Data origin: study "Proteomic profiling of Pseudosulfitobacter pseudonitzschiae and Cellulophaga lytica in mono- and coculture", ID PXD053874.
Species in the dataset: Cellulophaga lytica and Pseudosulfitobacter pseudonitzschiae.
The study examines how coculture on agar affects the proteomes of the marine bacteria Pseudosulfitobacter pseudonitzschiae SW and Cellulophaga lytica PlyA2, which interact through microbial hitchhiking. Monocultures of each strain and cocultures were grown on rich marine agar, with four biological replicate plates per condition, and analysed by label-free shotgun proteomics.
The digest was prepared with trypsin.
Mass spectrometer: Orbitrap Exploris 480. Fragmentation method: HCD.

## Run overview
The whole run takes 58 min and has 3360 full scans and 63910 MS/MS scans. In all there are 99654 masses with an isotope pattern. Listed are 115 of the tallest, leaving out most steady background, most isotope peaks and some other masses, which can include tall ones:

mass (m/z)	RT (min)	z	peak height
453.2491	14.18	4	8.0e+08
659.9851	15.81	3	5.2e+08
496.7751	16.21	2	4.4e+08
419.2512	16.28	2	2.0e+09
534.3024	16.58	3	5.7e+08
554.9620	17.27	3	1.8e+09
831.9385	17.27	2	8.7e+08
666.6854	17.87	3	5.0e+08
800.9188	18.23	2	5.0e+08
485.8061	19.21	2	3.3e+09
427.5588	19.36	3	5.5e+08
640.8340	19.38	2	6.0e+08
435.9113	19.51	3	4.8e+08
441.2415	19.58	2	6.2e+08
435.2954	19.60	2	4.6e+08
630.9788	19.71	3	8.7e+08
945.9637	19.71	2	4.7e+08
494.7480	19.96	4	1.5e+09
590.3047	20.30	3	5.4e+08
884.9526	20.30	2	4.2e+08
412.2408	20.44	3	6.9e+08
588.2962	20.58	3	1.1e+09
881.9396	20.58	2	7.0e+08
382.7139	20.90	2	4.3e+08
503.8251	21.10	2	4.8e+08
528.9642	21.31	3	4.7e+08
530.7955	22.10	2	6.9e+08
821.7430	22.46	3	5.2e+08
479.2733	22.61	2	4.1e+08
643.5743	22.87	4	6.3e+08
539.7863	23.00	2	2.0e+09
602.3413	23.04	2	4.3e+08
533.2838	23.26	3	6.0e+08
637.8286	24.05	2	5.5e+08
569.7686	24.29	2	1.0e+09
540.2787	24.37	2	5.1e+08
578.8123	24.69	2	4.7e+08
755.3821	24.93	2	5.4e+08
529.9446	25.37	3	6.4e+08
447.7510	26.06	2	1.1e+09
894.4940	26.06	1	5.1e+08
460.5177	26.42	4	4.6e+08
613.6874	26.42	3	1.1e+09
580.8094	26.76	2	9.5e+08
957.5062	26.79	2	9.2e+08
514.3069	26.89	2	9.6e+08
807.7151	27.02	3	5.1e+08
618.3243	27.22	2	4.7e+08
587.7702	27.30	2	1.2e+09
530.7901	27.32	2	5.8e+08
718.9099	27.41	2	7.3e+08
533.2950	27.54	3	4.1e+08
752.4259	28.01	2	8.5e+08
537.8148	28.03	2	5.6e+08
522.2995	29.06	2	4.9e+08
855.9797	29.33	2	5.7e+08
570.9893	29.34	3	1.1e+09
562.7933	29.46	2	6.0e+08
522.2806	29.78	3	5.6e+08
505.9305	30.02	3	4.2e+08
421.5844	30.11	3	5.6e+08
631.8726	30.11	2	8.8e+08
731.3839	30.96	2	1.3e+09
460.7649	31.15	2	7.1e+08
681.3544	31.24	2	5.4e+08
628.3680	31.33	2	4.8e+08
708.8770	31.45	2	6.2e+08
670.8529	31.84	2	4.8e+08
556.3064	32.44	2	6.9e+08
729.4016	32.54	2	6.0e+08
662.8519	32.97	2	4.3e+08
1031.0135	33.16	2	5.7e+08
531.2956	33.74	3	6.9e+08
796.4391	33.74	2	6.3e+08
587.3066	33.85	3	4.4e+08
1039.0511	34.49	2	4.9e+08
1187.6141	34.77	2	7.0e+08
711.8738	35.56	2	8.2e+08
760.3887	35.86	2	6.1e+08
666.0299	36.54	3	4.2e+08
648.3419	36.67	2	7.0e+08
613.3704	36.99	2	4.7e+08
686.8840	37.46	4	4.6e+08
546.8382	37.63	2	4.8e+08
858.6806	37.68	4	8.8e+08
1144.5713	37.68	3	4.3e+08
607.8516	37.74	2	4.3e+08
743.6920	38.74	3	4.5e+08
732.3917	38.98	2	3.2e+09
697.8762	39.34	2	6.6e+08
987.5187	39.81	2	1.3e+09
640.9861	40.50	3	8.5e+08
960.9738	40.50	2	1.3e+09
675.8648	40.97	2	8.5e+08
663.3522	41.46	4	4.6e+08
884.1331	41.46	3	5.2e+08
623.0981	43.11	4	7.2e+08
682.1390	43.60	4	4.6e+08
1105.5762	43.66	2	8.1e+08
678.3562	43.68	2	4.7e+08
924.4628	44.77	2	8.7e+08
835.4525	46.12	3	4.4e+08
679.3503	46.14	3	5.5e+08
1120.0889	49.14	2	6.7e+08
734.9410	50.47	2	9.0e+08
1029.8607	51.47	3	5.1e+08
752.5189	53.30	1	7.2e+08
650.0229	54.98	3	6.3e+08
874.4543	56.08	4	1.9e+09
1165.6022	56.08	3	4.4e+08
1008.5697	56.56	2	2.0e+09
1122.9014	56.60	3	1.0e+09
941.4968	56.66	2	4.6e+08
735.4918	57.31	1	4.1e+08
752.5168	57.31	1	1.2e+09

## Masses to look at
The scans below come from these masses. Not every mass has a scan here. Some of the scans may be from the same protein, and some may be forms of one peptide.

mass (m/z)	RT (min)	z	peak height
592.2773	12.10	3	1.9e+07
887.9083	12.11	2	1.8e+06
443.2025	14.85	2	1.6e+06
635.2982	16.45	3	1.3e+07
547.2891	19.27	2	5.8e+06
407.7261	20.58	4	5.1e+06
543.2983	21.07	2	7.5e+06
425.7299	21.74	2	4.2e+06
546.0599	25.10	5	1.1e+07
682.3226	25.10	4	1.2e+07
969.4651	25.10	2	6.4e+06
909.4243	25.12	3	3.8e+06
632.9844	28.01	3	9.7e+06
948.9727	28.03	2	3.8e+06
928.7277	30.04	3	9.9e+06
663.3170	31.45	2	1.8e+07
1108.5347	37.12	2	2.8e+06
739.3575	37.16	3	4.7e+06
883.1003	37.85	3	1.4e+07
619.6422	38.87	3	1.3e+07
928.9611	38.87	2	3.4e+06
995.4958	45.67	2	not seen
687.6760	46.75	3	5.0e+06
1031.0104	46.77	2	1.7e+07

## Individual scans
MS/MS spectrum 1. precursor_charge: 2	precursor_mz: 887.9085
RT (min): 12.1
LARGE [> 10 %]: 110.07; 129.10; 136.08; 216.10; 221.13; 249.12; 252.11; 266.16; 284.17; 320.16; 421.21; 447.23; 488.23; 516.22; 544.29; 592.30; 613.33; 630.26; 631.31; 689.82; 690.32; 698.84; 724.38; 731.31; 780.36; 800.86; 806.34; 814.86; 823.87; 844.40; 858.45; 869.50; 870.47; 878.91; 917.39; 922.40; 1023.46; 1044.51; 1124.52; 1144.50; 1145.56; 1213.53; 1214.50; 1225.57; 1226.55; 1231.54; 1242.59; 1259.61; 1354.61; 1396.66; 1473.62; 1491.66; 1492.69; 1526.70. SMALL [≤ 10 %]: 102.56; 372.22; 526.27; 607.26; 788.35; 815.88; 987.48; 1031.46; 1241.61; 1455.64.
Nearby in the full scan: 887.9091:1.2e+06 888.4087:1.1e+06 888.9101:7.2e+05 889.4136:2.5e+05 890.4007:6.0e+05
Likeliest peptide: SGAYHNTGEGGLSPYHK (confidence 0.90)
From: Glutamate synthase (NADPH) (Celly_2768, F0RB08)
Identified fragments: 110.07 -> imm. H; 129.10 -> y_1-H2O; 136.08 -> imm. Y; 216.10 -> b_3; 252.11 -> internal-HN; 266.16 -> y_2-H2O; 284.17 -> y_2; 421.21 -> y_8-NH3++; 447.23 -> y_3; 488.23 -> a_5; 516.22 -> b_5; 526.27 -> y_4-H2O; 544.29 -> y_4; 607.26 -> b_13-H2O++; 630.26 -> b_6; 631.31 -> y_5; 689.82 -> y_13-H2O++; 690.32 -> y_13-NH3++; 698.84 -> y_13++; 731.31 -> b_7; 780.36 -> y_14++; 788.35 -> b_8; 806.34 -> b_16-NH3++; 814.86 -> b_16++; 815.88 -> y_15++; 844.40 -> y_16++; 858.45 -> y_8; 878.91 -> precursor-H2O++; 917.39 -> b_9; 987.48 -> y_9; 1044.51 -> y_10; 1144.50 -> b_12; 1145.56 -> y_11; 1213.53 -> b_13-H2O; 1214.50 -> b_13-NH3; 1231.54 -> b_13; 1241.61 -> y_12-H2O; 1242.59 -> y_12-NH3; 1259.61 -> y_12; 1396.66 -> y_13; 1473.62 -> b_15-H2O; 1491.66 -> b_15

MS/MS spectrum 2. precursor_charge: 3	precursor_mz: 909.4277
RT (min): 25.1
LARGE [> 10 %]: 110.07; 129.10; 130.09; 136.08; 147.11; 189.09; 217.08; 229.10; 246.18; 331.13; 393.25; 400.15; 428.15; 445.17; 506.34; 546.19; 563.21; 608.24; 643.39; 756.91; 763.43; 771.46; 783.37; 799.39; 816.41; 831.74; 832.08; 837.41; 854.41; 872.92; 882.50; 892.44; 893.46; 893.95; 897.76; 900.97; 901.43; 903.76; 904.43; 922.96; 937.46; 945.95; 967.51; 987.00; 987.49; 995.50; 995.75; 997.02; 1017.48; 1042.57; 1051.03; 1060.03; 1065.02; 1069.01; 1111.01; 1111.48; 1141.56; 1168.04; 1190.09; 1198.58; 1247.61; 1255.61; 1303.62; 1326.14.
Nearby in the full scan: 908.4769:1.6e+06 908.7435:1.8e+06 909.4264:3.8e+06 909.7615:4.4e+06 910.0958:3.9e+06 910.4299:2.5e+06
Likeliest peptide: SENNYEGFGTDRDVYAHQHIFVK (confidence 0.99)
From: Glutamate synthase (NADPH) (Celly_2768, F0RB08)
Identified fragments: 110.07 -> imm. H; 129.10 -> y_1-H2O; 130.09 -> y_1-NH3; 136.08 -> imm. Y; 147.11 -> y_1; 189.09 -> a_2; 217.08 -> b_2; 229.10 -> internal-NN; 246.18 -> y_2; 331.13 -> b_3; 393.25 -> y_3; 428.15 -> b_4-NH3; 445.17 -> b_4; 506.34 -> y_4; 608.24 -> b_5; 643.39 -> y_5; 756.91 -> y_12++; 771.46 -> y_6; 799.39 -> y_20+++; 893.46 -> y_15++; 903.76 -> precursor-NH3+++; 987.00 -> y_17-NH3++; 995.50 -> y_17++; 1051.03 -> y_18-H2O++; 1060.03 -> y_18++; 1141.56 -> y_19++; 1190.09 -> y_20-NH3++; 1198.58 -> y_20++; 1255.61 -> y_21++

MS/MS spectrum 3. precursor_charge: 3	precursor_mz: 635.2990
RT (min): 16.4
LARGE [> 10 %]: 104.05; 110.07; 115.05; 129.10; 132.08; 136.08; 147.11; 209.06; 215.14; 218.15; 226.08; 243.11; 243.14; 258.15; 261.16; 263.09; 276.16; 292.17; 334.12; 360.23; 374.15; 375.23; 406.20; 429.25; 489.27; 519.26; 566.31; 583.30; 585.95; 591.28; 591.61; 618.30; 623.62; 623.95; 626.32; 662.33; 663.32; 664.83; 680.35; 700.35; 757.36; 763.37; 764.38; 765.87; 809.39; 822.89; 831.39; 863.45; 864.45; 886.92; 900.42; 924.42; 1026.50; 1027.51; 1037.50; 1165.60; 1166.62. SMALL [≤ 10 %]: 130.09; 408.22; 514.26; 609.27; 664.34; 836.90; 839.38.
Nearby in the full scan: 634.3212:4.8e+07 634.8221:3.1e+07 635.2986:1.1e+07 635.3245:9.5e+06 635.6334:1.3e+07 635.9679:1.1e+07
Likeliest peptide: NQMMAYKIDENHPNAK (confidence 0.99)
From: Glutamate synthase (NADPH) (Celly_2768, F0RB08)
Identified fragments: 104.05 -> imm. M; 110.07 -> imm. H; 129.10 -> y_1-H2O; 130.09 -> y_1-NH3; 136.08 -> imm. Y; 147.11 -> y_1; 218.15 -> y_2; 226.08 -> b_2-NH3; 243.11 -> b_2; 263.09 -> internal-MM; 292.17 -> internal-YK; 334.12 -> internal-MMA; 374.15 -> b_3; 429.25 -> y_4; 519.26 -> y_9++; 566.31 -> y_5; 583.30 -> y_10++; 663.32 -> y_6-NH3; 664.83 -> y_11++; 680.35 -> y_6; 700.35 -> y_12++; 757.36 -> y_13-NH3++; 765.87 -> y_13++; 809.39 -> y_7; 822.89 -> y_14-NH3++; 831.39 -> y_14++; 886.92 -> y_15-NH3++; 924.42 -> y_8; 1037.50 -> y_9; 1165.60 -> y_10

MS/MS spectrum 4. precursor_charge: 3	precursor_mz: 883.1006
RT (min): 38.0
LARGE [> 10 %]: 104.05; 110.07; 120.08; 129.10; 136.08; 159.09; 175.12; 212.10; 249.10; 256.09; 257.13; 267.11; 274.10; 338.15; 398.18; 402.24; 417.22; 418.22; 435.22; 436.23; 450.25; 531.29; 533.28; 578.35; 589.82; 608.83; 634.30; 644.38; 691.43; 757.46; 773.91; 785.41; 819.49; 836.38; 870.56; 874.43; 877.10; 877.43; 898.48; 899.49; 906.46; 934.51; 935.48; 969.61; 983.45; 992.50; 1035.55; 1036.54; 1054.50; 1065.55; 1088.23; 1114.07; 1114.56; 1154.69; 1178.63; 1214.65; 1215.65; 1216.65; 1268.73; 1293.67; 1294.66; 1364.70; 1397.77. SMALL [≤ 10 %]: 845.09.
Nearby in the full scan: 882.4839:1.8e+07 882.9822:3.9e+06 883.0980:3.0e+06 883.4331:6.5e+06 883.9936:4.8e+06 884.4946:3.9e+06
Likeliest peptide: DSAFDKTAFATQADLMDQIKFQR (confidence 0.99)
From: Putative outer membrane protein probably involved in nutrient binding protein (Celly_0670, F0RBA2)
Identified fragments: 104.05 -> imm. M; 120.08 -> imm. F; 175.12 -> y_1; 256.09 -> b_3-H2O; 274.10 -> b_3; 450.25 -> y_3; 533.28 -> y_8++; 578.35 -> y_4; 589.82 -> y_9++; 691.43 -> y_5; 819.49 -> y_6; 836.38 -> b_8; 877.10 -> precursor-H2O+++; 877.43 -> precursor-NH3+++; 906.46 -> y_15++; 934.51 -> y_7; 983.45 -> b_9; 992.50 -> y_17++; 1054.50 -> b_10; 1065.55 -> y_8; 1114.07 -> y_19++; 1178.63 -> y_9; 1293.67 -> y_10; 1364.70 -> y_11

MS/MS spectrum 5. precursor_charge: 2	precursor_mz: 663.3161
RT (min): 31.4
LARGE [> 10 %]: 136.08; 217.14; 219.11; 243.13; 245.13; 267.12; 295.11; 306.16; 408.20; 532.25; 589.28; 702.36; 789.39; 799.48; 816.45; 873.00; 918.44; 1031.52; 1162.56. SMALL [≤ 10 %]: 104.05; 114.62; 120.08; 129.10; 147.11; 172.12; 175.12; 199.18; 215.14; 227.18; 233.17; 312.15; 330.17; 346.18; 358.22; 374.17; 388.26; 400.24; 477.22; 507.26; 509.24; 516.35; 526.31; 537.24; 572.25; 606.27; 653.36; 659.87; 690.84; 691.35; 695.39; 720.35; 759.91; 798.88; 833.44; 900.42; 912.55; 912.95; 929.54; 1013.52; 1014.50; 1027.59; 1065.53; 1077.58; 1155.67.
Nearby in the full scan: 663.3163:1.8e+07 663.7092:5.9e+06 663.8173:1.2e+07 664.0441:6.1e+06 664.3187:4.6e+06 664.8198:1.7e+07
Likeliest peptide: YMLESIGPEMR (confidence 0.99)
From: Glutamate synthase (NADPH) (Celly_2768, F0RB08)
Identified fragments: 104.05 -> imm. M; 136.08 -> imm. Y; 175.12 -> y_1; 215.14 -> internal-LE-CO; 243.13 -> internal-LE; 267.12 -> a_2; 295.11 -> b_2; 306.16 -> y_2; 312.15 -> internal-LES-H2O; 330.17 -> internal-LES; 374.17 -> internal-MLE; 408.20 -> b_3; 507.26 -> y_9-H2O++; 509.24 -> a_4; 532.25 -> y_4; 537.24 -> b_4; 572.25 -> y_5-NH3; 589.28 -> y_5; 702.36 -> y_6; 789.39 -> y_7; 900.42 -> y_8-H2O; 918.44 -> y_8; 1031.52 -> y_9; 1162.56 -> y_10
Further peaks fit a co-eluting peptide: MLIIEAYKDLPADKAGLK [z=3] - 147.11 -> y_1; 245.13 -> b_2; 358.22 -> b_3; 388.26 -> y_4; 516.35 -> y_5; 912.55 -> y_9; 1155.67 -> y_11

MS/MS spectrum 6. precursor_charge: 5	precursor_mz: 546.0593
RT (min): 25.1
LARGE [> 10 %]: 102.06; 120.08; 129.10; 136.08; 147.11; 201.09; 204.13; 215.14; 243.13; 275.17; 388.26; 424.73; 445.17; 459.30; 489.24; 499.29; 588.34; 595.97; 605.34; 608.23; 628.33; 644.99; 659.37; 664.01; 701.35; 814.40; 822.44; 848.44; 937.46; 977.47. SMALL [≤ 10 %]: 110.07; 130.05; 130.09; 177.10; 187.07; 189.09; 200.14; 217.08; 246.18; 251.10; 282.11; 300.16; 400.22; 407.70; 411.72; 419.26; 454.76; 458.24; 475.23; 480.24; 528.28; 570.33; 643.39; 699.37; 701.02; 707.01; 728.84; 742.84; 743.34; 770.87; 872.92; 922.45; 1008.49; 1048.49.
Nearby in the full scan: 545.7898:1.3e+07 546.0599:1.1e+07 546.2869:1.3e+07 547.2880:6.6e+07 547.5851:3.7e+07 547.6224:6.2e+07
Same neutral mass as scan 2, at another charge and at about the same time. Shared peaks include that scan's b_2, b_4, b_5, y_1, y_2 and y_5.
Likeliest peptide: SENNYEGFGTDRDVYAHQHIFVK (confidence 0.90)
From: Glutamate synthase (NADPH) (Celly_2768, F0RB08)
Identified fragments: 102.06 -> imm. E; 110.07 -> imm. H; 120.08 -> imm. F; 129.10 -> y_1-H2O; 130.09 -> y_1-NH3; 136.08 -> imm. Y; 147.11 -> y_1; 189.09 -> a_2; 215.14 -> y_5+++; 217.08 -> b_2; 246.18 -> y_2; 445.17 -> b_4; 454.76 -> y_7++; 595.97 -> y_15+++; 608.23 -> b_5; 643.39 -> y_5; 644.99 -> y_16+++; 664.01 -> y_17+++; 707.01 -> y_18+++
Further peaks fit a co-eluting peptide: AKAEVEADYAEALAGK [z=3] - 200.14 -> b_2; 204.13 -> y_2; 275.17 -> y_3; 388.26 -> y_4; 400.22 -> b_4; 459.30 -> y_5; 499.29 -> b_5; 588.34 -> y_6; 628.33 -> b_6; 659.37 -> y_7; 699.37 -> b_7; 814.40 -> b_8; 822.44 -> y_8; 937.46 -> y_9; 1008.49 -> y_10; 1048.49 -> b_10

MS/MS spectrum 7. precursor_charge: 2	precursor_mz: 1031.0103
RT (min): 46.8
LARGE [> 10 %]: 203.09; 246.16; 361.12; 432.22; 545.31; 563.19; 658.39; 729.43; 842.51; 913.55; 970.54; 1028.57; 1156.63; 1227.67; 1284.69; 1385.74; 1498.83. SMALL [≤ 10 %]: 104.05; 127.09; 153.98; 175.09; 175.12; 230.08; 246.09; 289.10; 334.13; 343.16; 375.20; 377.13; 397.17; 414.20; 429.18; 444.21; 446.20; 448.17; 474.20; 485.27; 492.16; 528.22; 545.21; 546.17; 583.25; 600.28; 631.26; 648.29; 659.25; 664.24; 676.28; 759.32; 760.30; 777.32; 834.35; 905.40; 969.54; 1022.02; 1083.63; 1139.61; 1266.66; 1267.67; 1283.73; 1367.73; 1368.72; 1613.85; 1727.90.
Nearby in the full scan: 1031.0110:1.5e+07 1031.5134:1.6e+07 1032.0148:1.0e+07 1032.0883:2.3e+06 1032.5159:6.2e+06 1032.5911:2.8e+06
Likeliest peptide: AMMNDITGAQDALALLGEAR (confidence 0.99)
From: Putative outer membrane protein probably involved in nutrient binding protein (Celly_0670, F0RBA2)
Identified fragments: 104.05 -> imm. M; 175.09 -> a_2; 175.12 -> y_1; 203.09 -> b_2; 230.08 -> internal-ND; 246.09 -> internal-MN; 246.16 -> y_2; 334.13 -> b_3; 343.16 -> internal-NDI; 361.12 -> internal-MND; 375.20 -> y_3; 377.13 -> internal-MMN; 432.22 -> y_4; 444.21 -> internal-NDIT; 448.17 -> b_4; 492.16 -> internal-MMND; 545.31 -> y_5; 546.17 -> b_5-NH3; 563.19 -> b_5; 648.29 -> a_6; 658.39 -> y_6; 659.25 -> b_6-NH3; 676.28 -> b_6; 729.43 -> y_7; 759.32 -> b_7-H2O; 760.30 -> b_7-NH3; 777.32 -> b_7; 834.35 -> b_8; 842.51 -> y_8; 913.55 -> y_9; 1028.57 -> y_10; 1139.61 -> y_11-NH3; 1156.63 -> y_11; 1227.67 -> y_12; 1267.67 -> y_13-NH3; 1284.69 -> y_13; 1367.73 -> y_14-H2O; 1368.72 -> y_14-NH3; 1385.74 -> y_14; 1498.83 -> y_15; 1613.85 -> y_16; 1727.90 -> y_17

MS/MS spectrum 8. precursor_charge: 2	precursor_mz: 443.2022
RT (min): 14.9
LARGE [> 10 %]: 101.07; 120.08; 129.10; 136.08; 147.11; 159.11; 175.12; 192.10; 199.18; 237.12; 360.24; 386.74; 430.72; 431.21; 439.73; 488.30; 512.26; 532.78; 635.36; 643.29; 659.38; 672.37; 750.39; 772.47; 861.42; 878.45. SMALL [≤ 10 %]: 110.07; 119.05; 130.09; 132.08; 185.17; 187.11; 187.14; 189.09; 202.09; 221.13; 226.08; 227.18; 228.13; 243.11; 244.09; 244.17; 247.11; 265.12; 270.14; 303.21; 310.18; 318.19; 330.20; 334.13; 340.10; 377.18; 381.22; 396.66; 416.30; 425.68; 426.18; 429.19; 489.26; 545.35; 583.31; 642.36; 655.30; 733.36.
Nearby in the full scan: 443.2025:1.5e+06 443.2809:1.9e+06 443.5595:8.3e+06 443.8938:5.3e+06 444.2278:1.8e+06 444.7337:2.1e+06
Likeliest peptide: NQMMAYK (confidence 0.99)
From: Glutamate synthase (NADPH) (Celly_2768, F0RB08)
Identified fragments: 101.07 -> imm. Q; 129.10 -> y_1-H2O; 130.09 -> y_1-NH3; 136.08 -> imm. Y; 147.11 -> y_1; 226.08 -> b_2-NH3; 243.11 -> b_2; 310.18 -> y_2; 334.13 -> internal-MMA; 381.22 -> y_3; 512.26 -> y_4; 643.29 -> y_5
Further peaks fit a co-eluting peptide: YTSVQDFQGKR [z=3] - 175.12 -> y_1; 265.12 -> b_2; 303.21 -> y_2; 360.24 -> y_3; 488.30 -> y_4; 635.36 -> y_5; 750.39 -> y_6; 878.45 -> y_7

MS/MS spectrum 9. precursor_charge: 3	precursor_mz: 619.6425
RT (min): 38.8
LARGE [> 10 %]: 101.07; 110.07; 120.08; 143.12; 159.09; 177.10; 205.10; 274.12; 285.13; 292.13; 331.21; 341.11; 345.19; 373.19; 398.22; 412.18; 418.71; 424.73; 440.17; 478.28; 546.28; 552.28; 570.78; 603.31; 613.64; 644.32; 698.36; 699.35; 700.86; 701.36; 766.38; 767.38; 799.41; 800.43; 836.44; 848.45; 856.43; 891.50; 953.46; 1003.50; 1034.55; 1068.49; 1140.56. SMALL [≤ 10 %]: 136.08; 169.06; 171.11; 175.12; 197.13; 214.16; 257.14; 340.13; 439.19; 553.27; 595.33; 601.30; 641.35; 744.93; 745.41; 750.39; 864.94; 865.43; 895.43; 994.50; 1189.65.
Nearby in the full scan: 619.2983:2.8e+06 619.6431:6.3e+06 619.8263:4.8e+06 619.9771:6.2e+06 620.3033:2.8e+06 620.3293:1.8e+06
Likeliest peptide: QGGDVIFHFGTGYFGVR (confidence 0.99)
From: Glutamate synthase (NADPH) (Celly_2768, F0RB08)
Identified fragments: 101.07 -> a_1; 110.07 -> imm. H; 120.08 -> imm. F; 136.08 -> imm. Y; 169.06 -> b_2-NH3; 175.12 -> y_1; 177.10 -> internal-FG-CO; 205.10 -> internal-FG; 257.14 -> internal-FH-CO; 285.13 -> internal-FH; 331.21 -> y_3; 340.13 -> b_4-H2O; 341.11 -> b_4-NH3; 398.22 -> internal-IFH; 418.71 -> b_8-H2O++; 439.19 -> b_5-H2O; 440.17 -> b_5-NH3; 478.28 -> y_4; 552.28 -> b_6-H2O; 553.27 -> b_6-NH3; 570.78 -> y_10++; 613.64 -> precursor-H2O+++; 641.35 -> y_5; 644.32 -> y_11++; 698.36 -> y_6; 699.35 -> b_7-H2O; 700.86 -> y_12++; 701.36 -> y_12++ isotope; 750.39 -> y_13++; 799.41 -> y_7; 856.43 -> y_8; 864.94 -> y_16++; 865.43 -> y_16++ isotope; 1003.50 -> y_9; 1140.56 -> y_10

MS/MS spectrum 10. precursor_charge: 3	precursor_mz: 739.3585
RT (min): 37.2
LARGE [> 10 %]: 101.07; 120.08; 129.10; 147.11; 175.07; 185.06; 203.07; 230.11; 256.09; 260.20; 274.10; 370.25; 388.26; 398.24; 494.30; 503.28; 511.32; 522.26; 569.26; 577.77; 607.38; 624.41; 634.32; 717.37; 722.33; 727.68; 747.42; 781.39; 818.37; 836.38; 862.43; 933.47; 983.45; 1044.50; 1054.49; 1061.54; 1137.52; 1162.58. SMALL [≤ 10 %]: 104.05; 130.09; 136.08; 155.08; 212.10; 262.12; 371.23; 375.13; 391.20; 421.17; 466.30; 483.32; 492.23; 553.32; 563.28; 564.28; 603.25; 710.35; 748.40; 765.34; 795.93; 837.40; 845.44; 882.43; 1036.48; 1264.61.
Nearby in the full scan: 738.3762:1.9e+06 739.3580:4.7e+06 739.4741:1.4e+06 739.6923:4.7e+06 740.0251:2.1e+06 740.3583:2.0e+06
Relative to scan 4, this peptide measures about 431.23 Da lighter. The peaks in common include scan 4's b_3, b_8, b_9 and b_10. Shifted by that mass: that scan's y_5 to 260.20 (y_2 here), y_6 to 388.26 (y_3 here), y_7 to 503.28 (y_4 here), y_8 to 634.32 (y_5 here), y_10 to 862.43 (y_7 here).
Likeliest peptide: DSAFDKTAFATQADLMDQIK (confidence 0.99)
From: Putative outer membrane protein probably involved in nutrient binding protein (Celly_0670, F0RBA2)
Identified fragments: 101.07 -> imm. Q; 104.05 -> imm. M; 120.08 -> imm. F; 129.10 -> y_1-H2O; 130.09 -> y_1-NH3; 147.11 -> y_1; 175.07 -> a_2; 185.06 -> b_2-H2O; 203.07 -> b_2; 212.10 -> internal-TQ-H2O; 230.11 -> internal-TQ; 256.09 -> b_3-H2O; 260.20 -> y_2; 274.10 -> b_3; 370.25 -> y_3-H2O; 371.23 -> y_3-NH3; 375.13 -> internal-MDQ; 388.26 -> y_3; 391.20 -> internal-FDK; 421.17 -> b_4; 492.23 -> b_9++; 503.28 -> y_4; 522.26 -> y_9-H2O++; 634.32 -> y_5; 765.34 -> b_7; 818.37 -> b_8-H2O; 836.38 -> b_8; 862.43 -> y_7; 933.47 -> y_8; 983.45 -> b_9; 1036.48 -> b_10-H2O; 1044.50 -> y_9-NH3; 1054.49 -> b_10; 1061.54 -> y_9; 1137.52 -> b_11-H2O; 1162.58 -> y_10

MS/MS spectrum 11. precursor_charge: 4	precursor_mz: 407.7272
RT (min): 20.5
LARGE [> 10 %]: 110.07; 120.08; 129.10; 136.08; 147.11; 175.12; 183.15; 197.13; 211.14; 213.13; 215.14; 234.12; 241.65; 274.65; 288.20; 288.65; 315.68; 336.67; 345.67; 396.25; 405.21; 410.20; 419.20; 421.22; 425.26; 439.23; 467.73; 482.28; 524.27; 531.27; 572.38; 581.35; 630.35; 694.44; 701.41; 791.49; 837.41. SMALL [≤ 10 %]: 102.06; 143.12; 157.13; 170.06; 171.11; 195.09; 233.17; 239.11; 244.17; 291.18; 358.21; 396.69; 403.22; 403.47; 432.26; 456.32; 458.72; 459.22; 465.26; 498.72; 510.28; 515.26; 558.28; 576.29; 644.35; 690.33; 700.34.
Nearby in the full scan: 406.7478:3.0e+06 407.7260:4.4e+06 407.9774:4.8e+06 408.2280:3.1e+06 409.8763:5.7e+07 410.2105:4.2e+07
Likeliest peptide: HTISHNFPIVGHIR (confidence 0.99)
From: Glutamate synthase (NADPH) (Celly_2768, F0RB08)
Identified fragments: 110.07 -> imm. H; 120.08 -> imm. F; 175.12 -> y_1; 183.15 -> internal-PI-CO; 195.09 -> internal-GH; 197.13 -> internal-TI-H2O; 211.14 -> internal-PI; 213.13 -> y_3++; 215.14 -> internal-TI; 239.11 -> b_2; 241.65 -> y_4++; 288.20 -> y_2; 288.65 -> b_5++; 291.18 -> y_5++; 336.67 -> b_6-H2O++; 345.67 -> b_6++; 396.25 -> y_7++; 403.22 -> precursor-H2O++++; 403.47 -> precursor-NH3++++; 410.20 -> b_7-H2O++; 419.20 -> b_7++; 421.22 -> b_4-H2O; 425.26 -> y_3; 439.23 -> b_4; 458.72 -> b_8-H2O++; 459.22 -> b_8-NH3++; 465.26 -> y_4-NH3; 467.73 -> b_8++; 482.28 -> y_4; 515.26 -> b_9-H2O++; 524.27 -> b_9++; 558.28 -> b_5-H2O; 576.29 -> b_5; 581.35 -> y_5; 690.33 -> b_6; 694.44 -> y_6; 791.49 -> y_7; 837.41 -> b_7

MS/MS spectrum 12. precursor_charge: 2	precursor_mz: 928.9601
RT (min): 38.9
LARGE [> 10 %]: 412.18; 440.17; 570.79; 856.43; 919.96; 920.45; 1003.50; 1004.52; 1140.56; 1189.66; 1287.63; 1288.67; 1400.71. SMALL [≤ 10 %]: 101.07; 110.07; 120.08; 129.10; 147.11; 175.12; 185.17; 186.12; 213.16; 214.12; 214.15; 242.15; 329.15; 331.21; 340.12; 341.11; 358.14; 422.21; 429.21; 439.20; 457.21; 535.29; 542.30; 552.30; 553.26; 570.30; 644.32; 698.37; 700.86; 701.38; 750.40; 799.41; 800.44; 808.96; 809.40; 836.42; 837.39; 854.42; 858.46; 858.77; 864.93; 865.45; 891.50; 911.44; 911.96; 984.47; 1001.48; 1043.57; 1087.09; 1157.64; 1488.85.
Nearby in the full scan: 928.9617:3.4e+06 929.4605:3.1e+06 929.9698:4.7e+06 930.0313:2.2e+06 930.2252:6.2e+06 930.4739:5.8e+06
Same neutral mass as scan 9, at another charge and at about the same time. Recurring here: scan 9's y_8, y_9, y_10, y_10++, y_11++, y_12++, y_13++ and y_16++.
Likeliest peptide: QGGDVIFHFGTGYFGVR (confidence 0.99)
From: Glutamate synthase (NADPH) (Celly_2768, F0RB08)
Identified fragments: 101.07 -> a_1; 110.07 -> imm. H; 120.08 -> imm. F; 175.12 -> y_1; 185.17 -> internal-VI-CO; 213.16 -> internal-VI; 329.15 -> internal-GGDV; 331.21 -> y_3; 340.12 -> b_4-H2O; 341.11 -> b_4-NH3; 358.14 -> b_4; 429.21 -> a_5; 439.20 -> b_5-H2O; 440.17 -> b_5-NH3; 457.21 -> b_5; 553.26 -> b_6-NH3; 570.79 -> y_10++; 644.32 -> y_11++; 698.37 -> y_6; 700.86 -> y_12++; 750.40 -> y_13++; 799.41 -> y_7; 836.42 -> y_15++; 837.39 -> b_8-NH3; 854.42 -> b_8; 856.43 -> y_8; 864.93 -> y_16++; 919.96 -> precursor-H2O++; 920.45 -> precursor-NH3++; 984.47 -> b_9-NH3; 1001.48 -> b_9; 1003.50 -> y_9; 1140.56 -> y_10; 1287.63 -> y_11; 1400.71 -> y_12

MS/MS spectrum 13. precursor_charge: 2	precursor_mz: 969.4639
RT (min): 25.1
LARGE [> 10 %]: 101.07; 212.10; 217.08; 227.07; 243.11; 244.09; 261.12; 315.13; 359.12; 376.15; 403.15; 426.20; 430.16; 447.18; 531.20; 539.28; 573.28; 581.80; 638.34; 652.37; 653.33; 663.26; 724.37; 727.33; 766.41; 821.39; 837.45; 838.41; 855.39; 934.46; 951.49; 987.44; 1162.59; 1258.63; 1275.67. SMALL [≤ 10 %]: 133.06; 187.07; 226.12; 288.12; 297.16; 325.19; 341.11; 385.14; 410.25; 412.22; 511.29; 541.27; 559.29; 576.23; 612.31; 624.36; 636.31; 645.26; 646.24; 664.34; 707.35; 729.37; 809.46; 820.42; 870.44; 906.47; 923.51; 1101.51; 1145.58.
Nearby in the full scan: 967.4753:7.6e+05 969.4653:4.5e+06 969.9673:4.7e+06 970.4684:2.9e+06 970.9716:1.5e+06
Likeliest peptide: IPQAEINANPNISEADQN (confidence 0.99)
From: Putative outer membrane protein probably involved in nutrient binding protein (Celly_0670, F0RBA2)
Identified fragments: 101.07 -> imm. Q; 133.06 -> y_1; 187.07 -> internal-AD; 212.10 -> internal-NP; 217.08 -> internal-SE; 226.12 -> internal-PQ; 243.11 -> y_2-H2O; 244.09 -> y_2-NH3; 261.12 -> y_2; 288.12 -> internal-SEA; 297.16 -> internal-PQA; 315.13 -> internal-ADQ; 325.19 -> internal-PNI; 359.12 -> y_3-NH3; 376.15 -> y_3; 403.15 -> internal-SEAD; 410.25 -> b_4; 426.20 -> internal-PQAE; 430.16 -> y_4-NH3; 447.18 -> y_4; 511.29 -> a_5; 539.28 -> b_5; 576.23 -> y_5; 652.37 -> b_6; 653.33 -> internal-PQAEIN; 663.26 -> y_6; 766.41 -> b_7; 820.42 -> b_8-NH3; 837.45 -> b_8; 934.46 -> b_9-NH3; 951.49 -> b_9; 987.44 -> y_9; 1162.59 -> b_11; 1275.67 -> b_12

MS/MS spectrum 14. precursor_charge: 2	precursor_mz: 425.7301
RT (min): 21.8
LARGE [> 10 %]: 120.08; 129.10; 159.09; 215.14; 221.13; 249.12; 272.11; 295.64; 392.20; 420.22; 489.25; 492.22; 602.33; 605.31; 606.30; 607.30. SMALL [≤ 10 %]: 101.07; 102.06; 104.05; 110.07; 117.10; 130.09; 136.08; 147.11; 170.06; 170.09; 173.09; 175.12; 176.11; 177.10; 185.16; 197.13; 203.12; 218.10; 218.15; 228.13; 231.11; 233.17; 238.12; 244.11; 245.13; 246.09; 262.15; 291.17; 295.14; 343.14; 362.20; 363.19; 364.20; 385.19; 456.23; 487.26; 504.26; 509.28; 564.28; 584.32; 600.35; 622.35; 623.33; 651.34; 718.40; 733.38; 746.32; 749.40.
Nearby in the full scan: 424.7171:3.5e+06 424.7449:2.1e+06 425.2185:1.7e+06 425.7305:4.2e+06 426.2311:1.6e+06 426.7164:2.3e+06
Likeliest peptide: TFLPC[+71.0371]AK (confidence 0.90)
From: Glutamate synthase (NADPH) (Celly_2768, F0RB08)
Identified fragments: 120.08 -> imm. F; 129.10 -> y_1-H2O; 130.09 -> y_1-NH3; 147.11 -> y_1; 218.10 -> internal-C[+71.0371]A-CO; 218.15 -> y_2; 221.13 -> a_2; 231.11 -> b_2-H2O; 244.11 -> internal-PC[+71.0371]-CO; 245.13 -> y_4++; 246.09 -> internal-C[+71.0371]A; 249.12 -> b_2; 272.11 -> internal-PC[+71.0371]; 343.14 -> internal-PC[+71.0371]A; 385.19 -> internal-LPC[+71.0371]; 392.20 -> y_3; 456.23 -> internal-LPC[+71.0371]A; 489.25 -> y_4; 602.33 -> y_5; 749.40 -> y_6
Further peaks fit a co-eluting peptide: VQLFASGK [z=2] - 228.13 -> b_2; 291.17 -> y_3; 362.20 -> y_4; 509.28 -> y_5; 622.35 -> y_6

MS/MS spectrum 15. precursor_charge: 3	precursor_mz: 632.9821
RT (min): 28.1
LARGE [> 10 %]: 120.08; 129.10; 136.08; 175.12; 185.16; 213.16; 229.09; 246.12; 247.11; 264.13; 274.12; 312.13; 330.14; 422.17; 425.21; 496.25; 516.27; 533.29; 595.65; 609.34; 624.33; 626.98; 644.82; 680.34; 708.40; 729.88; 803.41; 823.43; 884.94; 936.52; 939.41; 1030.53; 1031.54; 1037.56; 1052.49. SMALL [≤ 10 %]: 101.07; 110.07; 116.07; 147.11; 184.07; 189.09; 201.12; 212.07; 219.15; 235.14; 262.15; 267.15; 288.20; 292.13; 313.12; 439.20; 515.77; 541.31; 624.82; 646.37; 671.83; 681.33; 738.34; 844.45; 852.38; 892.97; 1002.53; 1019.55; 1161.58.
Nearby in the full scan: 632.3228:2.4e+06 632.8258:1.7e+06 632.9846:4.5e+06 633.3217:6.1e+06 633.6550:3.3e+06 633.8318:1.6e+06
Likeliest peptide: QYFVANNREELPFNR (confidence 0.99)
From: Glutamate synthase (NADPH) (Celly_2768, F0RB08)
Identified fragments: 101.07 -> a_1; 120.08 -> imm. F; 136.08 -> imm. Y; 175.12 -> y_1; 264.13 -> a_2; 267.15 -> y_4++; 274.12 -> b_2-H2O; 292.13 -> b_2; 422.17 -> b_3-NH3; 439.20 -> b_3; 533.29 -> y_4; 626.98 -> precursor-H2O+++; 644.82 -> y_10++; 646.37 -> y_5; 671.83 -> y_11-NH3++; 680.34 -> y_11++; 729.88 -> y_12++; 803.41 -> y_13++; 884.94 -> y_14++
Further peaks fit a co-eluting peptide: NNTLDVIAYSR [z=2] - 229.09 -> b_2; 262.15 -> y_2; 330.14 -> b_3; 425.21 -> y_3; 496.25 -> y_4; 609.34 -> y_5; 708.40 -> y_6; 823.43 -> y_7; 936.52 -> y_8; 1037.56 -> y_9

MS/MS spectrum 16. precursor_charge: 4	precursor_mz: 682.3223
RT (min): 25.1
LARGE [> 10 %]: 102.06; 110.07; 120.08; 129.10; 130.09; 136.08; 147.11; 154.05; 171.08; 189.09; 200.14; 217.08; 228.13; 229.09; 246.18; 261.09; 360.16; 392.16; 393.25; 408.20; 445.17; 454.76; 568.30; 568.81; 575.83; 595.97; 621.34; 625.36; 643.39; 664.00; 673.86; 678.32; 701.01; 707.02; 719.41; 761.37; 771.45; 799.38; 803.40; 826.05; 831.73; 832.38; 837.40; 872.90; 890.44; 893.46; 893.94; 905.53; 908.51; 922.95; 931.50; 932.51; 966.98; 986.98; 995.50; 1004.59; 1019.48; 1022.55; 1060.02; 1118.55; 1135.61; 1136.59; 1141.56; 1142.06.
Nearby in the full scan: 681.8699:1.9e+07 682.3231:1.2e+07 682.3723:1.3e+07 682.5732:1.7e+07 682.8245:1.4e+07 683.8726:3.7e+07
Same neutral mass as scan 6, at another charge and at about the same time. Shared peaks include scan 6's b_4, y_1, y_2, y_5, y_7++, y_15+++, y_17+++ and y_18+++.
Likeliest peptide: SENNYEGFGTDRDVYAHQHIFVK (confidence 0.99)
From: Glutamate synthase (NADPH) (Celly_2768, F0RB08)
Identified fragments: 102.06 -> imm. E; 110.07 -> imm. H; 120.08 -> imm. F; 129.10 -> y_1-H2O; 130.09 -> y_1-NH3; 136.08 -> imm. Y; 147.11 -> y_1; 189.09 -> a_2; 217.08 -> b_2; 229.09 -> internal-NN; 246.18 -> y_2; 392.16 -> internal-NNY; 393.25 -> y_3; 445.17 -> b_4; 454.76 -> y_7++; 595.97 -> y_15+++; 621.34 -> y_10++; 643.39 -> y_5; 664.00 -> y_17+++; 707.02 -> y_18+++; 761.37 -> y_19+++; 771.45 -> y_6; 799.38 -> y_20+++; 837.40 -> y_21+++; 893.46 -> y_15++; 908.51 -> y_7; 966.98 -> y_16++; 986.98 -> y_17-NH3++; 995.50 -> y_17++; 1060.02 -> y_18++; 1141.56 -> y_19++; 1142.06 -> y_19++ isotope

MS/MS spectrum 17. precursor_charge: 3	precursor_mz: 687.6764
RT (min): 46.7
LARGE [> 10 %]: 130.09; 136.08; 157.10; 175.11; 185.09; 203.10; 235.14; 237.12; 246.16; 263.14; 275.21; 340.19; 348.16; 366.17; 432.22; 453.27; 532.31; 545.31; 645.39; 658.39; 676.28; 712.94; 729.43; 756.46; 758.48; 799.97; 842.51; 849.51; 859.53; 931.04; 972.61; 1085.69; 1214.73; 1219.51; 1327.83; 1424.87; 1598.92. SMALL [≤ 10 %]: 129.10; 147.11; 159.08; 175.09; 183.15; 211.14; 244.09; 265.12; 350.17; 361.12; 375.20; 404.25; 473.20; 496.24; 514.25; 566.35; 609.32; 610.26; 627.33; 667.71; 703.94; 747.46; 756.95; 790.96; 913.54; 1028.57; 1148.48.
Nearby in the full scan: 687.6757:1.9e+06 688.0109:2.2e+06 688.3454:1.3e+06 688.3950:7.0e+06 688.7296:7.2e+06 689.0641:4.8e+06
Same neutral mass as scan 7, at another charge and at about the same time. Shared peaks include scan 7's y_3, y_4, y_5, y_6, y_7, y_8, y_9 and y_10.
Likeliest peptide: AMMNDITGAQDALALLGEAR (confidence 0.99)
From: Putative outer membrane protein probably involved in nutrient binding protein (Celly_0670, F0RBA2)
Identified fragments: 175.09 -> a_2; 246.16 -> y_2; 375.20 -> y_3; 432.22 -> y_4; 545.31 -> y_5; 658.39 -> y_6; 676.28 -> b_6; 729.43 -> y_7; 842.51 -> y_8; 913.54 -> y_9; 1028.57 -> y_10; 1148.48 -> b_11; 1219.51 -> b_12
Further peaks fit a co-eluting peptide: TTYVSSPLELITILQEKK [z=3] - 147.11 -> y_1; 203.10 -> b_2; 275.21 -> y_2; 366.17 -> b_3; 404.25 -> y_3; 532.31 -> y_4; 645.39 -> y_5; 758.48 -> y_6; 859.53 -> y_7; 972.61 -> y_8; 1085.69 -> y_9; 1214.73 -> y_10; 1327.83 -> y_11; 1424.87 -> y_12

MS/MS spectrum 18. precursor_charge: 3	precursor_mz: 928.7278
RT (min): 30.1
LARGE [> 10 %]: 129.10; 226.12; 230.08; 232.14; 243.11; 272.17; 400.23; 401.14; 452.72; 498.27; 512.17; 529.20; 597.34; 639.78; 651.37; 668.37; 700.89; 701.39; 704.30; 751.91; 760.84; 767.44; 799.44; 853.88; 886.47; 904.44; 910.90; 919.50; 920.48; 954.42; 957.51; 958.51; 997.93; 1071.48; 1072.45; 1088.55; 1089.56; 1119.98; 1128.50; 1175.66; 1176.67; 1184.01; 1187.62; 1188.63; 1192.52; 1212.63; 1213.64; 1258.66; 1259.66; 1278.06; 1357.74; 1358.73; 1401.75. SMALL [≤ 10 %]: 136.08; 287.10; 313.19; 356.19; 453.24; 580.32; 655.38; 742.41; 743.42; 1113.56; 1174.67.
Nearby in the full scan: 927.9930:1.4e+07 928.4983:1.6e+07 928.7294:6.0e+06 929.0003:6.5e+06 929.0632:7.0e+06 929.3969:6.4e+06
Likeliest peptide: no confident match

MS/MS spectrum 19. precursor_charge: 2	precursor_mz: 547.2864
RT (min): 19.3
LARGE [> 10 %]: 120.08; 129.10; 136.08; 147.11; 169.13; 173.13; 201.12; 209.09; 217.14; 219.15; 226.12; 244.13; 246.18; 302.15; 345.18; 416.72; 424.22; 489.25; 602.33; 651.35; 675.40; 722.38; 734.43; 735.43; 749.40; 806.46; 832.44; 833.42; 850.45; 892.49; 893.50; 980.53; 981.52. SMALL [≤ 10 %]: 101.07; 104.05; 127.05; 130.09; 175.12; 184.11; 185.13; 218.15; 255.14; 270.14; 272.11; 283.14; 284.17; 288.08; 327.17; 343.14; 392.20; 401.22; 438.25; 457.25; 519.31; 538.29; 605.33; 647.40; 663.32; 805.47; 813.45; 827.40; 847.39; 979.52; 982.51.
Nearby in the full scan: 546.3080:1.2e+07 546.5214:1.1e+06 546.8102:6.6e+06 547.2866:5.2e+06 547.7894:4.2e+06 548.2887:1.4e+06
Compared with scan 14, the neutral mass is about 243.11 Da heavier. Recurring here: scan 14's y_1, y_2, y_3, y_4, y_5 and y_6.
Likeliest peptide: DKTFLPC[+71.0371]AK (confidence 0.90)
From: Glutamate synthase (NADPH) (Celly_2768, F0RB08)
Identified fragments: 120.08 -> imm. F; 129.10 -> y_1-H2O; 130.09 -> y_1-NH3; 147.11 -> y_1; 201.12 -> y_2-NH3; 218.15 -> y_2; 226.12 -> b_2-H2O; 244.13 -> b_2; 272.11 -> internal-PC[+71.0371]; 327.17 -> b_3-H2O; 343.14 -> internal-PC[+71.0371]A; 345.18 -> b_3; 392.20 -> y_3; 416.72 -> y_7-H2O++; 489.25 -> y_4; 538.29 -> precursor-H2O++; 602.33 -> y_5; 605.33 -> b_5; 749.40 -> y_6; 832.44 -> y_7-H2O; 833.42 -> y_7-NH3; 850.45 -> y_7

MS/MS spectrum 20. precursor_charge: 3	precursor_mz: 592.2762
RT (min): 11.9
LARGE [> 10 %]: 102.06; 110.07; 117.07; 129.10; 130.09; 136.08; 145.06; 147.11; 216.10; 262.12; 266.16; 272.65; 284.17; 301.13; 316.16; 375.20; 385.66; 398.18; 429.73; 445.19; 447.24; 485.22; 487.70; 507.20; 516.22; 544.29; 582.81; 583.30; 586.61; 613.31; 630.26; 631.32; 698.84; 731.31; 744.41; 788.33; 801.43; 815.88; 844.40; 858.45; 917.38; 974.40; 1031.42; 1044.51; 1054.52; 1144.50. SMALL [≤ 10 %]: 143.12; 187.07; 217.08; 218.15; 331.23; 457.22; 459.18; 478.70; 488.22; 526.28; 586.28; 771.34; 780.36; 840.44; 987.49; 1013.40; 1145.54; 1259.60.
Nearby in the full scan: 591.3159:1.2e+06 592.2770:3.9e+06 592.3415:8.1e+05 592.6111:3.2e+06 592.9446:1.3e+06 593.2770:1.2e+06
Same neutral mass as scan 1, in a different charge state and at about the same time. Shared peaks include scan 1's y_8, y_9, y_10, y_12, y_13++, y_14++, y_15++ and y_16++.
Likeliest peptide: SGAYHNTGEGGLSPYHK (confidence 0.99)
From: Glutamate synthase (NADPH) (Celly_2768, F0RB08)
Identified fragments: 102.06 -> imm. E; 110.07 -> imm. H; 117.07 -> a_2; 129.10 -> y_1-H2O; 130.09 -> y_1-NH3; 136.08 -> imm. Y; 145.06 -> b_2; 147.11 -> y_1; 187.07 -> internal-GE; 216.10 -> b_3; 266.16 -> y_2-H2O; 272.65 -> y_4++; 284.17 -> y_2; 301.13 -> internal-YH; 316.16 -> y_5++; 385.66 -> b_8-H2O++; 398.18 -> internal-PYH; 429.73 -> y_8++; 447.24 -> y_3; 459.18 -> b_9++; 478.70 -> b_10-H2O++; 487.70 -> b_10++; 507.20 -> b_11-H2O++; 516.22 -> b_5; 526.28 -> y_4-H2O; 544.29 -> y_4; 586.28 -> precursor-H2O+++; 586.61 -> precursor-NH3+++; 613.31 -> y_5-H2O; 630.26 -> b_6; 631.32 -> y_5; 698.84 -> y_13++; 731.31 -> b_7; 744.41 -> y_6; 780.36 -> y_14++; 788.33 -> b_8; 801.43 -> y_7; 815.88 -> y_15++; 840.44 -> y_8-H2O; 844.40 -> y_16++; 858.45 -> y_8; 917.38 -> b_9; 974.40 -> b_10; 987.49 -> y_9; 1013.40 -> b_11-H2O; 1031.42 -> b_11; 1044.51 -> y_10; 1144.50 -> b_12; 1259.60 -> y_12

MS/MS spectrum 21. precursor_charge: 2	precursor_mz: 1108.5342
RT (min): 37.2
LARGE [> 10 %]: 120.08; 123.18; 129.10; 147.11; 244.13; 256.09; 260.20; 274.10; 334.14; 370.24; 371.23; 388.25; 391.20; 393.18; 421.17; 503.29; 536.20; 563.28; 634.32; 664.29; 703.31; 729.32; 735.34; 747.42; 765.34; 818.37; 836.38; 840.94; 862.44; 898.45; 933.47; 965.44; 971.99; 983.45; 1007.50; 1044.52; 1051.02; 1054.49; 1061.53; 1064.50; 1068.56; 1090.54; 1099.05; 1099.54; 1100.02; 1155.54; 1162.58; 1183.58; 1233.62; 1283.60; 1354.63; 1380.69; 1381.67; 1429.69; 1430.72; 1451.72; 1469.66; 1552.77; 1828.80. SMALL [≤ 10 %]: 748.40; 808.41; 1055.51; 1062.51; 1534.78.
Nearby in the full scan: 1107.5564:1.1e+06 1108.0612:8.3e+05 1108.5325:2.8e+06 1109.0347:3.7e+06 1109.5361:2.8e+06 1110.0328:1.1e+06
Same neutral mass as scan 10, at another charge and at about the same time. Shared peaks include scan 10's y_2, y_3, y_4, y_5, y_7, y_8, y_9 and y_10.
Likeliest peptide: DSAFDKTAFATQADLMDQIK (confidence 0.99)
From: Putative outer membrane protein probably involved in nutrient binding protein (Celly_0670, F0RBA2)
Identified fragments: 120.08 -> imm. F; 129.10 -> y_1-H2O; 147.11 -> y_1; 244.13 -> internal-DK; 256.09 -> b_3-H2O; 260.20 -> y_2; 274.10 -> b_3; 334.14 -> internal-AFD; 370.24 -> y_3-H2O; 371.23 -> y_3-NH3; 388.25 -> y_3; 391.20 -> internal-FDK; 393.18 -> a_4; 421.17 -> b_4; 503.29 -> y_4; 536.20 -> b_5; 634.32 -> y_5; 664.29 -> b_6; 735.34 -> b_14++; 747.42 -> y_6; 765.34 -> b_7; 818.37 -> b_8-H2O; 836.38 -> b_8; 840.94 -> y_15++; 862.44 -> y_7; 898.45 -> y_16++; 933.47 -> y_8; 965.44 -> b_9-H2O; 971.99 -> y_17++; 983.45 -> b_9; 1007.50 -> y_18++; 1044.52 -> y_9-NH3; 1051.02 -> y_19++; 1054.49 -> b_10; 1061.53 -> y_9; 1099.54 -> precursor-H2O++; 1100.02 -> precursor-NH3++; 1155.54 -> b_11; 1162.58 -> y_10; 1233.62 -> y_11; 1283.60 -> b_12; 1354.63 -> b_13; 1380.69 -> y_12; 1451.72 -> y_13; 1469.66 -> b_14; 1534.78 -> y_14-H2O; 1552.77 -> y_14; 1828.80 -> b_17

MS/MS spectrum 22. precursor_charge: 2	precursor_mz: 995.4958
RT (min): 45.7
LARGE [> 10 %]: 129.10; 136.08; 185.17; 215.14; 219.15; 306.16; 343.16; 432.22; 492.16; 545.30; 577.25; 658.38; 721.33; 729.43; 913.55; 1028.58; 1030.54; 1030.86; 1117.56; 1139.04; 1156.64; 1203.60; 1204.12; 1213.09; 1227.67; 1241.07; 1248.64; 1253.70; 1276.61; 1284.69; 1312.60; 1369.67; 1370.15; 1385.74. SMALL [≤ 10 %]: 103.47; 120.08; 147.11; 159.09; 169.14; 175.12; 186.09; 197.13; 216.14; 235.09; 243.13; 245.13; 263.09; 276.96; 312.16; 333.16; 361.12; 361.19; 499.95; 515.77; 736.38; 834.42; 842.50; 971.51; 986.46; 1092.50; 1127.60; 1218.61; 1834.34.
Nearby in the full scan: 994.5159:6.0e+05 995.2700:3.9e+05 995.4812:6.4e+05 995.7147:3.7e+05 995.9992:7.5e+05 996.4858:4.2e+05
Against scan 7, this peptide measures about 71.03 Da lighter. Shared peaks include scan 7's y_6, y_7, y_9, y_10, y_11, y_12, y_13 and y_14. Shifted by that mass: that scan's b_3 to 263.09 (b_2 here), b_5 to 492.16 (b_4 here).
Likeliest peptide: MMNDITGAQDALALLGEAR (confidence 0.99)
From: Putative outer membrane protein probably involved in nutrient binding protein (Celly_0670, F0RBA2)
Identified fragments: 175.12 -> y_1; 197.13 -> internal-IT-H2O; 215.14 -> internal-IT; 235.09 -> a_2; 263.09 -> b_2; 343.16 -> internal-NDI; 361.12 -> internal-MND; 432.22 -> y_4; 492.16 -> b_4; 545.30 -> y_5; 658.38 -> y_6; 729.43 -> y_7; 913.55 -> y_9; 1028.58 -> y_10; 1156.64 -> y_11; 1227.67 -> y_12; 1284.69 -> y_13; 1385.74 -> y_14

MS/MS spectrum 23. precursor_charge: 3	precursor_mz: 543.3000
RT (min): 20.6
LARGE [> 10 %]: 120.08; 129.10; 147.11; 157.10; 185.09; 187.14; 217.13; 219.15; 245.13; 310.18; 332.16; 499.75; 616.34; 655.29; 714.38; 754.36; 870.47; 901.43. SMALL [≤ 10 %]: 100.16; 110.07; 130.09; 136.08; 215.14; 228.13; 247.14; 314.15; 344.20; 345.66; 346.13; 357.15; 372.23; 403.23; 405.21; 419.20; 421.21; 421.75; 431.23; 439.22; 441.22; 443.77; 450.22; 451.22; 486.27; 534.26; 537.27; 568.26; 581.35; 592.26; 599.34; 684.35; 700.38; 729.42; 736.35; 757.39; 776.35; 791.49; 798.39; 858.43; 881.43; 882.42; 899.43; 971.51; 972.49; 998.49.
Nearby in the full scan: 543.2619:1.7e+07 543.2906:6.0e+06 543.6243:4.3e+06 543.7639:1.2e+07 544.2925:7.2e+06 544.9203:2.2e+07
Likeliest peptide: HTISHNFPIVGHIR (confidence 0.45); alternatively ARGYKPGRFSFNVK as its M+1 isotope (confidence 0.05)
From: Glutamate synthase (NADPH) (Celly_2768, F0RB08), if the peptide is right
Identified fragments for the leading candidate: 110.07 -> imm. H; 120.08 -> imm. F; 345.66 -> b_6++; 419.20 -> b_7++; 581.35 -> y_5; 791.49 -> y_7
Further peaks fit a co-eluting peptide: SPFVSEEYK [z=2] - 147.11 -> y_1; 185.09 -> b_2; 310.18 -> y_2; 332.16 -> b_3; 431.23 -> b_4; 439.22 -> y_3; 568.26 -> y_4; 655.29 -> y_5; 754.36 -> y_6; 776.35 -> b_7; 901.43 -> y_7; 998.49 -> y_8

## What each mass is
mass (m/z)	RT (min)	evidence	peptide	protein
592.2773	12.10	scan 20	SGAYHNTGEGGLSPYHK	Glutamate synthase (NADPH) (F0RB08)
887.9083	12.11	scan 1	SGAYHNTGEGGLSPYHK	Glutamate synthase (NADPH) (F0RB08)
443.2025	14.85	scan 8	NQMMAYK	Glutamate synthase (NADPH) (F0RB08)
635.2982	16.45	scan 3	NQMMAYKIDENHPNAK	Glutamate synthase (NADPH) (F0RB08)
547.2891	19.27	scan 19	DKTFLPC[+71.0371]AK	Glutamate synthase (NADPH) (F0RB08)
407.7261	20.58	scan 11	HTISHNFPIVGHIR	Glutamate synthase (NADPH) (F0RB08)
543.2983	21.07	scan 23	HTISHNFPIVGHIR (only a guess)	Glutamate synthase (NADPH) (F0RB08), if the peptide is right
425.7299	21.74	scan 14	TFLPC[+71.0371]AK	Glutamate synthase (NADPH) (F0RB08)
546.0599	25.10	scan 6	SENNYEGFGTDRDVYAHQHIFVK	Glutamate synthase (NADPH) (F0RB08)
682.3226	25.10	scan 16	SENNYEGFGTDRDVYAHQHIFVK	Glutamate synthase (NADPH) (F0RB08)
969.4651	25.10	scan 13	IPQAEINANPNISEADQN	Putative outer membrane protein probably involved in nutrient binding protein (F0RBA2)
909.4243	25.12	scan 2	SENNYEGFGTDRDVYAHQHIFVK	Glutamate synthase (NADPH) (F0RB08)
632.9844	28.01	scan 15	QYFVANNREELPFNR	Glutamate synthase (NADPH) (F0RB08)
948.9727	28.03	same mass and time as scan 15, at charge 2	QYFVANNREELPFNR	Glutamate synthase (NADPH) (F0RB08)
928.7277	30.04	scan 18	unknown	-
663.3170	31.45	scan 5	YMLESIGPEMR	Glutamate synthase (NADPH) (F0RB08)
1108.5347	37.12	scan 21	DSAFDKTAFATQADLMDQIK	Putative outer membrane protein probably involved in nutrient binding protein (F0RBA2)
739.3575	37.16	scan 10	DSAFDKTAFATQADLMDQIK	Putative outer membrane protein probably involved in nutrient binding protein (F0RBA2)
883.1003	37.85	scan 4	DSAFDKTAFATQADLMDQIKFQR	Putative outer membrane protein probably involved in nutrient binding protein (F0RBA2)
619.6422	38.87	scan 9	QGGDVIFHFGTGYFGVR	Glutamate synthase (NADPH) (F0RB08)
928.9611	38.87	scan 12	QGGDVIFHFGTGYFGVR	Glutamate synthase (NADPH) (F0RB08)
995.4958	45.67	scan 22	MMNDITGAQDALALLGEAR	Putative outer membrane protein probably involved in nutrient binding protein (F0RBA2)
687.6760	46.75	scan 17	AMMNDITGAQDALALLGEAR	Putative outer membrane protein probably involved in nutrient binding protein (F0RBA2)
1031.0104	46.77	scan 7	AMMNDITGAQDALALLGEAR	Putative outer membrane protein probably involved in nutrient binding protein (F0RBA2)

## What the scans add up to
- Scans 1, 2, 3, 5, 6, 8, 9, 11, 12, 14, 15, 16, 19 and 20: 10 peptides of Glutamate synthase (NADPH) (Celly_2768, F0RB08). These scans cover residues 35-74, 86-133 and 176-209 of its 526 residues. Scan 23 may belong here too.
- Scans 4, 7, 10, 13, 17, 21 and 22: 5 peptides of Putative outer membrane protein probably involved in nutrient binding protein (Celly_0670, F0RBA2). These scans cover residues 426-468 and 520-537 of its 537 residues.